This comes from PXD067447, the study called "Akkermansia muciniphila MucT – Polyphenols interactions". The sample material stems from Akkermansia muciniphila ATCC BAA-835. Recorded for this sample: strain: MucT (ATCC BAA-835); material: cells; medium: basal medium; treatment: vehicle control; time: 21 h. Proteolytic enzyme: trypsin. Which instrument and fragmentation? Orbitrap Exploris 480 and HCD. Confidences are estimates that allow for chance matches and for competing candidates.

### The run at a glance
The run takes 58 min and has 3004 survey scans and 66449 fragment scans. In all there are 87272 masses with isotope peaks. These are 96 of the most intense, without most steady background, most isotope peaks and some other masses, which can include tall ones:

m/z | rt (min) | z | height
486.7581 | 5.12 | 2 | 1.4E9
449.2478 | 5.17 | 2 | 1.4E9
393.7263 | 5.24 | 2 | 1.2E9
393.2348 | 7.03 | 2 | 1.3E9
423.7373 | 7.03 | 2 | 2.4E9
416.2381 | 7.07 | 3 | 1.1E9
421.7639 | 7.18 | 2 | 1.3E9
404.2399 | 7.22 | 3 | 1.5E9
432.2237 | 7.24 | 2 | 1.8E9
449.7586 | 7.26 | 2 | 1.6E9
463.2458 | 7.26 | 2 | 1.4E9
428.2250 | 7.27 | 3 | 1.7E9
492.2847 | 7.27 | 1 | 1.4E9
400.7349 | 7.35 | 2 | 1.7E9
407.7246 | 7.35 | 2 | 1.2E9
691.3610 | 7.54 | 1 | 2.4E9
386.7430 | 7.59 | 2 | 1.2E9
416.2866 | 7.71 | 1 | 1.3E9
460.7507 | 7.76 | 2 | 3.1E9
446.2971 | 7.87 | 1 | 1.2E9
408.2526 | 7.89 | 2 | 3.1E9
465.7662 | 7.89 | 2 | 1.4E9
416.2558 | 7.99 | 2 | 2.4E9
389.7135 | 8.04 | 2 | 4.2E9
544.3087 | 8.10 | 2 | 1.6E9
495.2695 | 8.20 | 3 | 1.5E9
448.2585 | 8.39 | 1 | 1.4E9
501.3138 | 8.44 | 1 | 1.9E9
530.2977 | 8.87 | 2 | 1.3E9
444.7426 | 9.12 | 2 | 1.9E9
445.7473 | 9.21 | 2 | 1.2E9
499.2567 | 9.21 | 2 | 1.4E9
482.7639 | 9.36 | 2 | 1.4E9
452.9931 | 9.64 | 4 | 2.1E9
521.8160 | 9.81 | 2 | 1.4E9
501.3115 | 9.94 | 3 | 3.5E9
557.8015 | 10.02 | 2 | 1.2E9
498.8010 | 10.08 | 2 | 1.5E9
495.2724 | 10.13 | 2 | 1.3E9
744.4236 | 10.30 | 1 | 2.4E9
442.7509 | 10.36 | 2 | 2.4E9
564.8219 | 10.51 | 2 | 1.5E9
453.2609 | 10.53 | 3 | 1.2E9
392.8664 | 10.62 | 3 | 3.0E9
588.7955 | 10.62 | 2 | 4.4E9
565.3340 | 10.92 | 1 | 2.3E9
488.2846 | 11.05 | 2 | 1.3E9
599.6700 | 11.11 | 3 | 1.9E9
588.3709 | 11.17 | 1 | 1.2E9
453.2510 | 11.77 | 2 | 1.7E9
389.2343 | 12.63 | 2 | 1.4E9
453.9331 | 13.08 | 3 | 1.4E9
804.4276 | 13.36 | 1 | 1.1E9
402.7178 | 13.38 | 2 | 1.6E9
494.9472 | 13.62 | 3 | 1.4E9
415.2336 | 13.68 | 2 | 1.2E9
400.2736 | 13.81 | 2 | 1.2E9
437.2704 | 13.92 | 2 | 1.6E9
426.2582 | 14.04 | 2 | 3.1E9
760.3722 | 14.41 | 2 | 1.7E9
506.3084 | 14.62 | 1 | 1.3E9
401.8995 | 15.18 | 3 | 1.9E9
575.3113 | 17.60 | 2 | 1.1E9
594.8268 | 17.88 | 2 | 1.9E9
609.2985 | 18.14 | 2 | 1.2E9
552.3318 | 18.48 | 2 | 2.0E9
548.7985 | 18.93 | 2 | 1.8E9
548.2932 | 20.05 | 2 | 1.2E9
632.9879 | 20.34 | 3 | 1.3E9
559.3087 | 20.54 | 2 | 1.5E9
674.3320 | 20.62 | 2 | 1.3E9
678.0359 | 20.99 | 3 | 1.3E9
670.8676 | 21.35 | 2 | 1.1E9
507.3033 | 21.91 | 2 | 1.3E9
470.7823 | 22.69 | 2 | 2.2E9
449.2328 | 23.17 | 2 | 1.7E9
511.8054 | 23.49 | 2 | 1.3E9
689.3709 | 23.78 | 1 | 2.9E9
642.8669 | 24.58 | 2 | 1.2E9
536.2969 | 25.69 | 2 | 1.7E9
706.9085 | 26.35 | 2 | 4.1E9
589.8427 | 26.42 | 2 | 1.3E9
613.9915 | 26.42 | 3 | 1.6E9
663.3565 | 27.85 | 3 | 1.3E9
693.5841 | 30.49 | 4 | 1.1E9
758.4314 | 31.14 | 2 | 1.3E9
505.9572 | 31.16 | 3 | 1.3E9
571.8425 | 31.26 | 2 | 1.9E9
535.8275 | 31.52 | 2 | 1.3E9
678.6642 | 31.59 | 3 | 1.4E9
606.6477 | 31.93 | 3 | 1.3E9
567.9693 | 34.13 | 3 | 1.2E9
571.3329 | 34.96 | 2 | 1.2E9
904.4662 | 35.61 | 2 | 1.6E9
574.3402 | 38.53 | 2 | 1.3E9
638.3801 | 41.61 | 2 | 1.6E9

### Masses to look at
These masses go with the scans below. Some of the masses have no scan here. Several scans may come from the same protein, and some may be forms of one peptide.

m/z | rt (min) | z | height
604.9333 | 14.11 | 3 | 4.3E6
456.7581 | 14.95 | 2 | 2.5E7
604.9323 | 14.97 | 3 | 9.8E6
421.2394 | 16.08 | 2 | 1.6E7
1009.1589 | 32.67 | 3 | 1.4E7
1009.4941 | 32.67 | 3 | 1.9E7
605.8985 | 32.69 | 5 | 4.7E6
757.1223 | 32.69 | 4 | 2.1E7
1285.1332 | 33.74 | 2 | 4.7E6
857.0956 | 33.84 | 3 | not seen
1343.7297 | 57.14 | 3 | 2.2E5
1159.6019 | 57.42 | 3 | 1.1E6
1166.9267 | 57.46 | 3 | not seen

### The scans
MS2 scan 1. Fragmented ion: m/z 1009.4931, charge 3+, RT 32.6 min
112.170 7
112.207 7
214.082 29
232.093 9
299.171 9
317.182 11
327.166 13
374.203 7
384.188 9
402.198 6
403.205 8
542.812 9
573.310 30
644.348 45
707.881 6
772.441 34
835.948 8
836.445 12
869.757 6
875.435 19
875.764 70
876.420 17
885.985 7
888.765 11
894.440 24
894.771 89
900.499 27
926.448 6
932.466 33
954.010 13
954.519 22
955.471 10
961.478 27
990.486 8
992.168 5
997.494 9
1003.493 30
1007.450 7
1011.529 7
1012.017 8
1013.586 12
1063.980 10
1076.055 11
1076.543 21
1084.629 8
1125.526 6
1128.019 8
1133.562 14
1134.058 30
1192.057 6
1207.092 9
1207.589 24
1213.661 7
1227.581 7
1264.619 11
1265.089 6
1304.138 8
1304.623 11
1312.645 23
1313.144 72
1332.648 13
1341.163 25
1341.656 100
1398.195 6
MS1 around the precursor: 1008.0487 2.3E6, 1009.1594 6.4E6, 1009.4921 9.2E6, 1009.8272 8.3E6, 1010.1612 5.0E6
Best hit: GSSLGPN(deam)FDEDHVKEAEEALQKAGINNR
Assignment confidence: high, 85%
Fragment matches: b3-H2O 214.082, b3 232.093, b4-H2O 327.166, a5 374.203, b5-H2O 384.188, b5 402.198, y3 403.205, y10^2 542.812, y5 573.310, y6 644.348, y7 772.441, y15^2 835.948, y15^2 iso1 836.445, y8 900.499, y25^3 932.466, y17^2 954.010, y17^2 iso1 954.519, y27^3 990.486, prec-H2O^3 1003.493, b19^2 1007.450, y18^2 1011.529, y9 1013.586, b20^2 1063.980, y19^2 1076.055, y10 1084.629, b21^2 1128.019, y20^2 1133.562, y20^2 iso1 1134.058, b22^2 1192.057, y21^2 1207.092, y21^2 iso1 1207.589, y11 1213.661, b23^2 1227.581, y22^2 1264.619, b25-NH3^2 1304.138, y23-NH3^2 1304.623, b25^2 1312.645, y23^2 1313.144, y24-H2O^2 1332.648, y24^2 1341.656, y25^2 1398.195

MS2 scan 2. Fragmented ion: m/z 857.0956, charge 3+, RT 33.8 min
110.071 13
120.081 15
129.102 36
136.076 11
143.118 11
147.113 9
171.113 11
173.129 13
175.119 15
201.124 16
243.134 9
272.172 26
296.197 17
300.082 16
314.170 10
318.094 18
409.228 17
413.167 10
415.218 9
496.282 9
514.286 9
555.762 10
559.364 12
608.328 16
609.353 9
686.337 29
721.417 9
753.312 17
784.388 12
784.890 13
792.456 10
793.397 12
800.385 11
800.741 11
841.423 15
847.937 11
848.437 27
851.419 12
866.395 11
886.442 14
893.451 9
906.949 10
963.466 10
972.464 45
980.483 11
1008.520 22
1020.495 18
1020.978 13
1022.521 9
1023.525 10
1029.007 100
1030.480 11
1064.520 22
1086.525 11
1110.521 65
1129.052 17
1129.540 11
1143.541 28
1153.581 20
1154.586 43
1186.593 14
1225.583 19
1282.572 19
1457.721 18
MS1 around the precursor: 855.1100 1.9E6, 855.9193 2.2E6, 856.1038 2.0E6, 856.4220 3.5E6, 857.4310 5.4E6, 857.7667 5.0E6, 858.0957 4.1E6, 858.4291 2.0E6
Best hit: GLINDPFMNHTFDINRGLHMAR
Assignment confidence: high, 90%
Fragment matches: H immonium 110.071, F immonium 120.081, a2 143.118, b2 171.113, y1 175.119, y5^2 314.170, y13^2 784.388, y13^2 iso1 784.890, y14^2 841.423, prec-NH3^3 851.419, y15^2 906.949, b17-NH3^2 963.466, y16^2 980.483, y17-NH3^2 1020.495, y17^2 1029.007, y18^2 1086.525, y19^2 1143.541
Looks chimeric with: VTIEALGDSVQGGSTFSEALAQHPR, charge 3, m/z 857.43; its peaks: b2 201.124, y2 272.172, b5 514.286, y5 608.328, y6 721.417, y7 792.456, y9 1008.520, y14 1457.721

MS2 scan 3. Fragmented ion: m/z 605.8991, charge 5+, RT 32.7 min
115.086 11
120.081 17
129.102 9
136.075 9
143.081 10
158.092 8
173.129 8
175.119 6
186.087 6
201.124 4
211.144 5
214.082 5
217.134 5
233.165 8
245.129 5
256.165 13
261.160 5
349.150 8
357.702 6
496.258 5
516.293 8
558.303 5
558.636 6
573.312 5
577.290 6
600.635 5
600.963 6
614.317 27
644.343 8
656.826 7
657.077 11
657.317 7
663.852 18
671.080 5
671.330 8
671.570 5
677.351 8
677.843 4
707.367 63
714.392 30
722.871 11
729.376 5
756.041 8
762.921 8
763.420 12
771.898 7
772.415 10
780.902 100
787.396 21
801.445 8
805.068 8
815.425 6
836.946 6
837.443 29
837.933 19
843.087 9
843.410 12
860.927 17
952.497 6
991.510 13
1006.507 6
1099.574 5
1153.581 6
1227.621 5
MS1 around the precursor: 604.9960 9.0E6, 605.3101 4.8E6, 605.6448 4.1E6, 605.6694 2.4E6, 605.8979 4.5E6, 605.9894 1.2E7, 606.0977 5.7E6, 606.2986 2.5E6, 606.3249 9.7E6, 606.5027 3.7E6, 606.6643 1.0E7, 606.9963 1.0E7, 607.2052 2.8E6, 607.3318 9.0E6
Best hit: GSSLGPNFDEDHVKEAEEALQKAGINNR
Assignment confidence: high, 90%
Fragment matches: F immonium 120.081, y1-NH3 158.092, y1 175.119, b3-H2O 214.082, y4 516.293, y5 573.312, y6 644.343, y13^2 707.367, y20^3 756.041, y14^2 771.898, y21^3 805.068, y22^3 843.087

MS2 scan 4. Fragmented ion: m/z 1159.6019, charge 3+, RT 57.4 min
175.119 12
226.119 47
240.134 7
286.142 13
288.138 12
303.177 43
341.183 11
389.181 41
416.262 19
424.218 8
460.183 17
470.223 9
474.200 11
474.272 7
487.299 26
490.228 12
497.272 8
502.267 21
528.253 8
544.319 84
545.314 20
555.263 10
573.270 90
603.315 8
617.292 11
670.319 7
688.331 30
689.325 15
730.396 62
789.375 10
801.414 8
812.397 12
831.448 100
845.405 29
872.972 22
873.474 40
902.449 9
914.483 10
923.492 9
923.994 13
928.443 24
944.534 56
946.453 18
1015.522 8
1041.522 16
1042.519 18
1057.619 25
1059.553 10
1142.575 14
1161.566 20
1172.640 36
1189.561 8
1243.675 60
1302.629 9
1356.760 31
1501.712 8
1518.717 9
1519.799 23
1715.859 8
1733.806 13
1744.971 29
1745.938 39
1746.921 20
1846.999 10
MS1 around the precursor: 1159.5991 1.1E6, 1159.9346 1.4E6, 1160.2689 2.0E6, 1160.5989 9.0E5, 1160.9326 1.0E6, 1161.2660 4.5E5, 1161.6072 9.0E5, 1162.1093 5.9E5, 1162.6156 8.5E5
Best hit: LGDMGVPAATEFLDTITPQYIADLITWGAIGAR
Assignment confidence: very high, 99%
Fragment matches: y1 175.119, internal PQ 226.119, internal PAA 240.134, b3 286.142, internal MGV 288.138, y3 303.177, internal PAAT 341.183, internal PQY 389.181, y4 416.262, internal PAATE 470.223, b5 474.200, y5 487.299, internal TPQY 490.228, internal PQYI 502.267, y6 544.319, b6-H2O 555.263, b6 573.270, internal PAATEF 617.292, b7 670.319, internal PQYIAD 688.331, y7 730.396, b9 812.397, y8 831.448, y16^2 872.972, y16^2 iso1 873.474, y17-H2O^2 914.483, y17^2 923.492, y17^2 iso1 923.994, y9 944.534, y10 1057.619, a12 1161.566, y11 1172.640, b12 1189.561, y12 1243.675, b13 1302.629, y13 1356.760, b15 1518.717

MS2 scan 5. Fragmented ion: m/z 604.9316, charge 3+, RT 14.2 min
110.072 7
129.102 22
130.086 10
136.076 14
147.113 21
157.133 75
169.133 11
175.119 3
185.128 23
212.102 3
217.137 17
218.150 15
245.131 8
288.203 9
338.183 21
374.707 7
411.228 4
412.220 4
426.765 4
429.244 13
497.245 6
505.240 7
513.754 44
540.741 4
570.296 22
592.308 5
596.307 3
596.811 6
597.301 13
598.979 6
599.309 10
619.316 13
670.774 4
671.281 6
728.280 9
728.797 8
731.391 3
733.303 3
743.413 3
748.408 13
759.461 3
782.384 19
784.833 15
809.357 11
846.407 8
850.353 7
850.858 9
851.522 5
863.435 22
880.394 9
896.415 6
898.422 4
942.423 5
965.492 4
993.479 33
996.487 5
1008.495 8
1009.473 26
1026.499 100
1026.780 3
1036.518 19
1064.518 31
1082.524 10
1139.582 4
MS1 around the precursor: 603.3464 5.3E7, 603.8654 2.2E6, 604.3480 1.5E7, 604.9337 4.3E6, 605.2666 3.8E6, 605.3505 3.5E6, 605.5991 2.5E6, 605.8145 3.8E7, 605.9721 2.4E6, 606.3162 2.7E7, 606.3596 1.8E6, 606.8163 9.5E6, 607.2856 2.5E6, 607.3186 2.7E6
Best hit: IMIDC(pam)SHGNSCKDYR
Assignment confidence: very low, 35%
Fragment matches: H immonium 110.072, Y immonium 136.076, y1 175.119, a2 217.137, b2 245.131, y2 338.183, y11^2 670.774, y11^2 iso1 671.281, y12^2 728.280, y13^2 784.833, y14^2 850.353, y14^2 iso1 850.858, y8 942.423

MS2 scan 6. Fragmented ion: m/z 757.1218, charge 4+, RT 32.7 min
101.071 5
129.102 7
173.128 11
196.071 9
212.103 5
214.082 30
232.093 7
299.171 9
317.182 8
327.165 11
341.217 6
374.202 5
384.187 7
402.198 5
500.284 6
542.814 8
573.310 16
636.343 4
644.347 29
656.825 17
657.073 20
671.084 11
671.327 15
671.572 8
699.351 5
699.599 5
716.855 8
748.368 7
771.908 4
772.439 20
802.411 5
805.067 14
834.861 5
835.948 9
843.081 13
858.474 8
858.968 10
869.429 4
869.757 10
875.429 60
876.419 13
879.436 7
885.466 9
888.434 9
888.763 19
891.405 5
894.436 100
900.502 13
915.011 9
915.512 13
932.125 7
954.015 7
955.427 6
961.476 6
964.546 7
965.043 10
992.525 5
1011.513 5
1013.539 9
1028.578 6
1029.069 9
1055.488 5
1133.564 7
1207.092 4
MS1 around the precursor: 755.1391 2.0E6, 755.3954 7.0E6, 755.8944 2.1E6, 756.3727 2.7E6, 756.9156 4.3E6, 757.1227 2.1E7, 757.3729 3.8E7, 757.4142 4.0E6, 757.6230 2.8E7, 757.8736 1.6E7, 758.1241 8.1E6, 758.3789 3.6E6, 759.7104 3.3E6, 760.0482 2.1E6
Same neutral mass as scan 3, in a different charge state and at about the same time. The peaks in common include that scan's y5, y6, y14^2, y21^3 and y22^3.
Best hit: GSSLGPNFDEDHVKEAEEALQKAGINNR
Assignment confidence: very high, 99%
Fragment matches: Q immonium 101.071, internal PN 212.103, b3-H2O 214.082, b3 232.093, b4-H2O 327.165, a5 374.202, b5-H2O 384.187, b5 402.198, y10^2 542.814, y5 573.310, y17^3 636.343, y6 644.347, y25^4 699.351, y25^4 iso1 699.599, y14^2 771.908, y7 772.439, y21^3 805.067, y15^2 835.948, y22^3 843.081, y23^3 875.429, y16^2 885.466, y24^3 894.436, y8 900.502, y25^3 932.125, y17^2 954.015, y18^2 1011.513, y20^2 1133.564, y21^2 1207.092

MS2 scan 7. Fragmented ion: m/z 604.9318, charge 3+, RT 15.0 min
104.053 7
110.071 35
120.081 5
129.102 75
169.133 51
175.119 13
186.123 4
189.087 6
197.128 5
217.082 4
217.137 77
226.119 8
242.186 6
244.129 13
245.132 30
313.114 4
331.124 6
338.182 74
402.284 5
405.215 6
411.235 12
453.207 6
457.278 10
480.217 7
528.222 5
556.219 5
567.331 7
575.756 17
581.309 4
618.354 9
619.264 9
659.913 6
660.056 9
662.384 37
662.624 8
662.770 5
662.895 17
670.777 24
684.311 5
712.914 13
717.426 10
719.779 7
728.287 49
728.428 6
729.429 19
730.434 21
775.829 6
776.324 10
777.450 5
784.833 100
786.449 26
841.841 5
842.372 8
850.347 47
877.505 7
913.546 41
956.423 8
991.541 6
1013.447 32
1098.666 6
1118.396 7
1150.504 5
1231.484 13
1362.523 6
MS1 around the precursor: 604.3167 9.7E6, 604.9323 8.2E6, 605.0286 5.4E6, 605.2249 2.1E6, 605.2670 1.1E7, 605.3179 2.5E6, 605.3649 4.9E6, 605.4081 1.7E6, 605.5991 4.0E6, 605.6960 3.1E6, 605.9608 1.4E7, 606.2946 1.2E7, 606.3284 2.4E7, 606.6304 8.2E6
Best hit: IMIDCSHGNSC(pam)KDYR
Assignment confidence: low, 55%
Fragment matches: M immonium 104.053, H immonium 110.071, y1 175.119, a2 217.137, internal KD 244.129, b2 245.132, y2 338.182, y3 453.207, y9^2 575.756, y4 581.309, y11^2 670.777, y12-NH3^2 719.779, y12^2 728.287, y13-H2O^2 775.829, y13-NH3^2 776.324, y13^2 784.833, y14-NH3^2 841.841, y14^2 850.347, y7 956.423, y8 1013.447, y9 1150.504

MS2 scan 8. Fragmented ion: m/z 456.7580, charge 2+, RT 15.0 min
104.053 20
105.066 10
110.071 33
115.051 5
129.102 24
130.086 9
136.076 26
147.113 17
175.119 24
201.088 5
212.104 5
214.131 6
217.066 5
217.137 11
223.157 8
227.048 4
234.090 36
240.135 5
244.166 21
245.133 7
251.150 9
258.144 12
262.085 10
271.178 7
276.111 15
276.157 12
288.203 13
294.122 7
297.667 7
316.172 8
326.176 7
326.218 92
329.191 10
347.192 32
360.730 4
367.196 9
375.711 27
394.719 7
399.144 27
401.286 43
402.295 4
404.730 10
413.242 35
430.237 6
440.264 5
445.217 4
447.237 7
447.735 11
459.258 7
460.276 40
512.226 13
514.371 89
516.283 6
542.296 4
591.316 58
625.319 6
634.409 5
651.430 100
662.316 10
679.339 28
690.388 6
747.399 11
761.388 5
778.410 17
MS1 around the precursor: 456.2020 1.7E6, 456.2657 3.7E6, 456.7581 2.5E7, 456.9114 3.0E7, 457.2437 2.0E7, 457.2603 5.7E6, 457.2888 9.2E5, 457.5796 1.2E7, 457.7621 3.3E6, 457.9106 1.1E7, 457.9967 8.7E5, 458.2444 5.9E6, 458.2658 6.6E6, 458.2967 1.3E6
Best hit: SC(pam)HLILR
Assignment confidence: high, 90%
Fragment matches: H immonium 110.071, y1 175.119, internal HL-CO 223.157, a2 234.090, internal HL 251.150, b2 262.085, y2-NH3 271.178, y2 288.203, y5^2 326.218, b3 399.144, y3 401.286, y6-NH3^2 404.730, y6^2 413.242, b4 512.226, y4 514.371, b5 625.319, y5-NH3 634.409, y5 651.430

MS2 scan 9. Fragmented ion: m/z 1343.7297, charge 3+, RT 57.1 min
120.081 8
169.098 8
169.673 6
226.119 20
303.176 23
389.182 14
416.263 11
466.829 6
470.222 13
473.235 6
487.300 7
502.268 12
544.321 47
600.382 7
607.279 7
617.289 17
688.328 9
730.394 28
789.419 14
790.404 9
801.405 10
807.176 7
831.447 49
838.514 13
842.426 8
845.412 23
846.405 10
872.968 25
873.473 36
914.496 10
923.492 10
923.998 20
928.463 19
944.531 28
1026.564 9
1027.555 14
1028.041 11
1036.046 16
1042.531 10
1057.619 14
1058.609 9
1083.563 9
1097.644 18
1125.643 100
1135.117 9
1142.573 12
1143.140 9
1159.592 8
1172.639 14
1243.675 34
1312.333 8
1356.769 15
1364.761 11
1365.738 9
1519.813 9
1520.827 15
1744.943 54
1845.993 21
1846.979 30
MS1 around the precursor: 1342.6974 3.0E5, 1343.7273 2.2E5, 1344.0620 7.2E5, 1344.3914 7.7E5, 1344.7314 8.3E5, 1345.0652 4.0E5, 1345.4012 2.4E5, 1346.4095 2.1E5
Against scan 4, this peptide measures about 552.38 Da heavier. Recurring here: that scan's y8, y9, y10, y11, y12, y13, y16^2 and y17^2. Shifted by that mass: scan 4's b3 to 838.514 (b8 here), b5 to 1026.564 (b10 here), b6 to 1125.643 (b11 here), b9 to 1364.761 (b14 here).
Best hit: GLLLRLGDMGVPAATEFLDTITPQYIADLITWGAIGAR
Assignment confidence: very high, 99%
Fragment matches: F immonium 120.081, internal PA 169.098, internal PQ 226.119, y3 303.176, internal PQY 389.182, y4 416.263, internal PAATE 470.222, y5 487.300, internal PQYI 502.268, y6 544.321, internal PAATEF 617.289, internal PQYIAD 688.328, y7 730.394, b16-NH3^2 789.419, y8 831.447, b8 838.514, y16^2 872.968, y16^2 iso1 873.473, y17-H2O^2 914.496, y17^2 923.492, y17^2 iso1 923.998, y9 944.531, b10 1026.564, b20-NH3^2 1027.555, b20^2 1036.046, y10 1057.619, a11 1097.644, b11 1125.643, y11 1172.639, y12 1243.675, y13 1356.769, b14 1364.761, y14 1519.813, y14 iso1 1520.827, y16 1744.943, y17 1845.993

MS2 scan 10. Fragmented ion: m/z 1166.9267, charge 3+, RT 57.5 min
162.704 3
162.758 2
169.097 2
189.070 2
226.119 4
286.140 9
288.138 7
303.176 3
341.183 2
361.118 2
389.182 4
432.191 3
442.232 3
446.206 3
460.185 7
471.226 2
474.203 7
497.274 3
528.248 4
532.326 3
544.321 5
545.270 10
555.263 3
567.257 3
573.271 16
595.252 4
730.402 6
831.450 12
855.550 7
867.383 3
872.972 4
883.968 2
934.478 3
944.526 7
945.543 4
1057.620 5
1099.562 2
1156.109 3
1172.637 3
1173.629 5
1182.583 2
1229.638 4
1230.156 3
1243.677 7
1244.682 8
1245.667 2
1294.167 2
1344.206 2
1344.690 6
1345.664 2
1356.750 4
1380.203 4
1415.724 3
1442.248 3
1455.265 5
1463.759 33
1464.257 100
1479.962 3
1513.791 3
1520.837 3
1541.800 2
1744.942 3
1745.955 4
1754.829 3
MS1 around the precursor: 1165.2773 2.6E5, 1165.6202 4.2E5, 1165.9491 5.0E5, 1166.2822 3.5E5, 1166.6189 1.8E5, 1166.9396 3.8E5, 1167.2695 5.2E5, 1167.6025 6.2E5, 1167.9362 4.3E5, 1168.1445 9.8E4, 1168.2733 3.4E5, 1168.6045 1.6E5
Best hit: LGDMGVPAATEFLDTITPQYIADLITWGAIGAR with a sodium ion in place of a proton (+21.982 Da) (unlocalised)
Assignment confidence: low, 40%
Fragment matches: b3 286.140, internal MGV 288.138, y3 303.176, internal PAAT 341.183, internal GDMG 361.118, internal PQY 389.182, a5 446.206, b5 474.203, y6 544.321, b6-H2O 555.263, b6 573.271, y7 730.402, y8 831.450, y16^2 872.972, y9 944.526, y10 1057.620, y11 1172.637, y12 1243.677, y12 iso1 1244.682, y24^2 1344.206, y13 1356.750, y27^2 1463.759, y27^2 iso1 1464.257, y29^2 1541.800, y16 1744.942, y16 iso1 1745.955, b17 1754.829

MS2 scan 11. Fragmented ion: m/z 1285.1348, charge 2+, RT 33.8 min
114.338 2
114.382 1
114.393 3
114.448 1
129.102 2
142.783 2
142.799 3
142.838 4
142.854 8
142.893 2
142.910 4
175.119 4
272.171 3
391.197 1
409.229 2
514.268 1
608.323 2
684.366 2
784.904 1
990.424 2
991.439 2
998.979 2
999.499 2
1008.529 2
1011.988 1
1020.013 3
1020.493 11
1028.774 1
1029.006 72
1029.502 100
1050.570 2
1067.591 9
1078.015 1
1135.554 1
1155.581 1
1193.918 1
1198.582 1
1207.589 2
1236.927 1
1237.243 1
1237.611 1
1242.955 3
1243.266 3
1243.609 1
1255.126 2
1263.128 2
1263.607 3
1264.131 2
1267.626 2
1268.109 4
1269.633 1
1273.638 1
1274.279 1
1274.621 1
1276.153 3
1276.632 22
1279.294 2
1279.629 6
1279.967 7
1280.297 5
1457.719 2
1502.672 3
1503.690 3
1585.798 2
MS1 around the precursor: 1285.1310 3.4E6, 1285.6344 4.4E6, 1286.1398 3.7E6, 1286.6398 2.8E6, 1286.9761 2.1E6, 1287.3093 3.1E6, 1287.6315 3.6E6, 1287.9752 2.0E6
Best hit: GLINDPFMNHTFDINRGLHMAR
Assignment confidence: low, 60%
Fragment matches: y1 175.119, y6 684.366, y17-NH3^2 1020.493, y17^2 1029.006, y17^2 iso1 1029.502, y9-NH3 1050.570, y9 1067.591, y18-NH3^2 1078.015, prec-NH3^2 1276.632, b13 1502.672
Looks chimeric with: VTIEALGDSVQGGSTFSEALAQHPR, charge 2, m/z 1285.65; its peaks: y2 272.171, y3 409.229, y5 608.323, y9 1008.529, y14 1457.719

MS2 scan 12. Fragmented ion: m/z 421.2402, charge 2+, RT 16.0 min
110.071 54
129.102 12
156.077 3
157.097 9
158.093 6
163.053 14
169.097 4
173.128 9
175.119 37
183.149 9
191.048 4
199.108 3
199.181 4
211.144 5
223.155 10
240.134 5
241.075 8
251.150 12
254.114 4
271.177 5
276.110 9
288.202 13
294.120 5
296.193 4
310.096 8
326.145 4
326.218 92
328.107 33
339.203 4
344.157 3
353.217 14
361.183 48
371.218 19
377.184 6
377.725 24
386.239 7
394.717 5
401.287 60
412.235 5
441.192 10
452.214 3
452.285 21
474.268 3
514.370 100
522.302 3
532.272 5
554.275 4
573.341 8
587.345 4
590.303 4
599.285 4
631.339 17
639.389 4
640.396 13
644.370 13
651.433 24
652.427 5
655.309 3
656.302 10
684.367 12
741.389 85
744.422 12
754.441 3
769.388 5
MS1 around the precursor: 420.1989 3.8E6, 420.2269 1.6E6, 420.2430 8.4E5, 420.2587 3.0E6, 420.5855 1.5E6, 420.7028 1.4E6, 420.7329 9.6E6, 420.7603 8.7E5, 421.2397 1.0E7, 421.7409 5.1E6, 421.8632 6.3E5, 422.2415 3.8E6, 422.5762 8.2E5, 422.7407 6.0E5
Against scan 8, the neutral mass is about 71.04 Da lighter. Recurring here: scan 8's y1, y2, y3, y4, y5 and y5^2. Shifted by that mass, divided by the ion's charge: that scan's b2 to 191.048, b3 to 328.107, b4 to 441.192, b5 to 554.275, y6^2 to 377.725.
Best hit: SCHLILR
Assignment confidence: very high, 99%
Fragment matches: H immonium 110.071, y1-NH3 158.093, a2 163.053, y1 175.119, b2 191.048, internal HL-CO 223.155, internal CH 241.075, internal HL 251.150, y2-NH3 271.177, y2 288.202, b3-H2O 310.096, y5^2 326.218, b3 328.107, y6^2 377.725, y3 401.287, prec-H2O^2 412.235, b4 441.192, y4 514.370, b5 554.275, y5 651.433, y6 754.441

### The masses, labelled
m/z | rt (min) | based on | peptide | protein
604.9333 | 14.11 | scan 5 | IMIDC(pam)SHGNSCKDYR (only a guess) | Phospho-2-dehydro-3-deoxyheptonate aldolase (B2UQ45), if the peptide is right
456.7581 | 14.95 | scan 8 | SC(pam)HLILR | Phospho-2-dehydro-3-deoxyheptonate aldolase (B2UQ45)
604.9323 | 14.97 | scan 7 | IMIDCSHGNSC(pam)KDYR (uncertain) | Phospho-2-dehydro-3-deoxyheptonate aldolase (B2UQ45), if the peptide is right
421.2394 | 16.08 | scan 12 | SCHLILR | Phospho-2-dehydro-3-deoxyheptonate aldolase (B2UQ45)
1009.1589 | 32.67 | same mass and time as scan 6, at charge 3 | GSSLGPNFDEDHVKEAEEALQKAGINNR | Phospho-2-dehydro-3-deoxyheptonate aldolase (B2UQ45)
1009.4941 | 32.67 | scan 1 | GSSLGPN(deam)FDEDHVKEAEEALQKAGINNR | Phospho-2-dehydro-3-deoxyheptonate aldolase (B2UQ45)
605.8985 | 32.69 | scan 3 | GSSLGPNFDEDHVKEAEEALQKAGINNR | Phospho-2-dehydro-3-deoxyheptonate aldolase (B2UQ45)
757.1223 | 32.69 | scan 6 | GSSLGPNFDEDHVKEAEEALQKAGINNR | Phospho-2-dehydro-3-deoxyheptonate aldolase (B2UQ45)
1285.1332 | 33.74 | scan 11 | GLINDPFMNHTFDINRGLHMAR (uncertain) | Phospho-2-dehydro-3-deoxyheptonate aldolase (B2UQ45), if the peptide is right
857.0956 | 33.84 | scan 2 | GLINDPFMNHTFDINRGLHMAR | Phospho-2-dehydro-3-deoxyheptonate aldolase (B2UQ45)
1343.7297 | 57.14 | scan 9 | GLLLRLGDMGVPAATEFLDTITPQYIADLITWGAIGAR | Phospho-2-dehydro-3-deoxyheptonate aldolase (B2UQ45)
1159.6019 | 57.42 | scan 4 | LGDMGVPAATEFLDTITPQYIADLITWGAIGAR | Phospho-2-dehydro-3-deoxyheptonate aldolase (B2UQ45)
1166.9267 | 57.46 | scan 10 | LGDMGVPAATEFLDTITPQYIADLITWGAIGAR with a sodium ion in place of a proton (+21.982 Da) (unlocalised) (only a guess) | Phospho-2-dehydro-3-deoxyheptonate aldolase (B2UQ45), if the peptide is right

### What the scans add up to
- Scans 1, 2, 3, 4, 6, 8, 9 and 12: 5 peptides of Phospho-2-dehydro-3-deoxyheptonate aldolase (Amuc_0744, B2UQ45). These scans cover residues 107-166 and 229-263 of its 355 residues. Scans 5, 7, 10 and 11 may belong here too.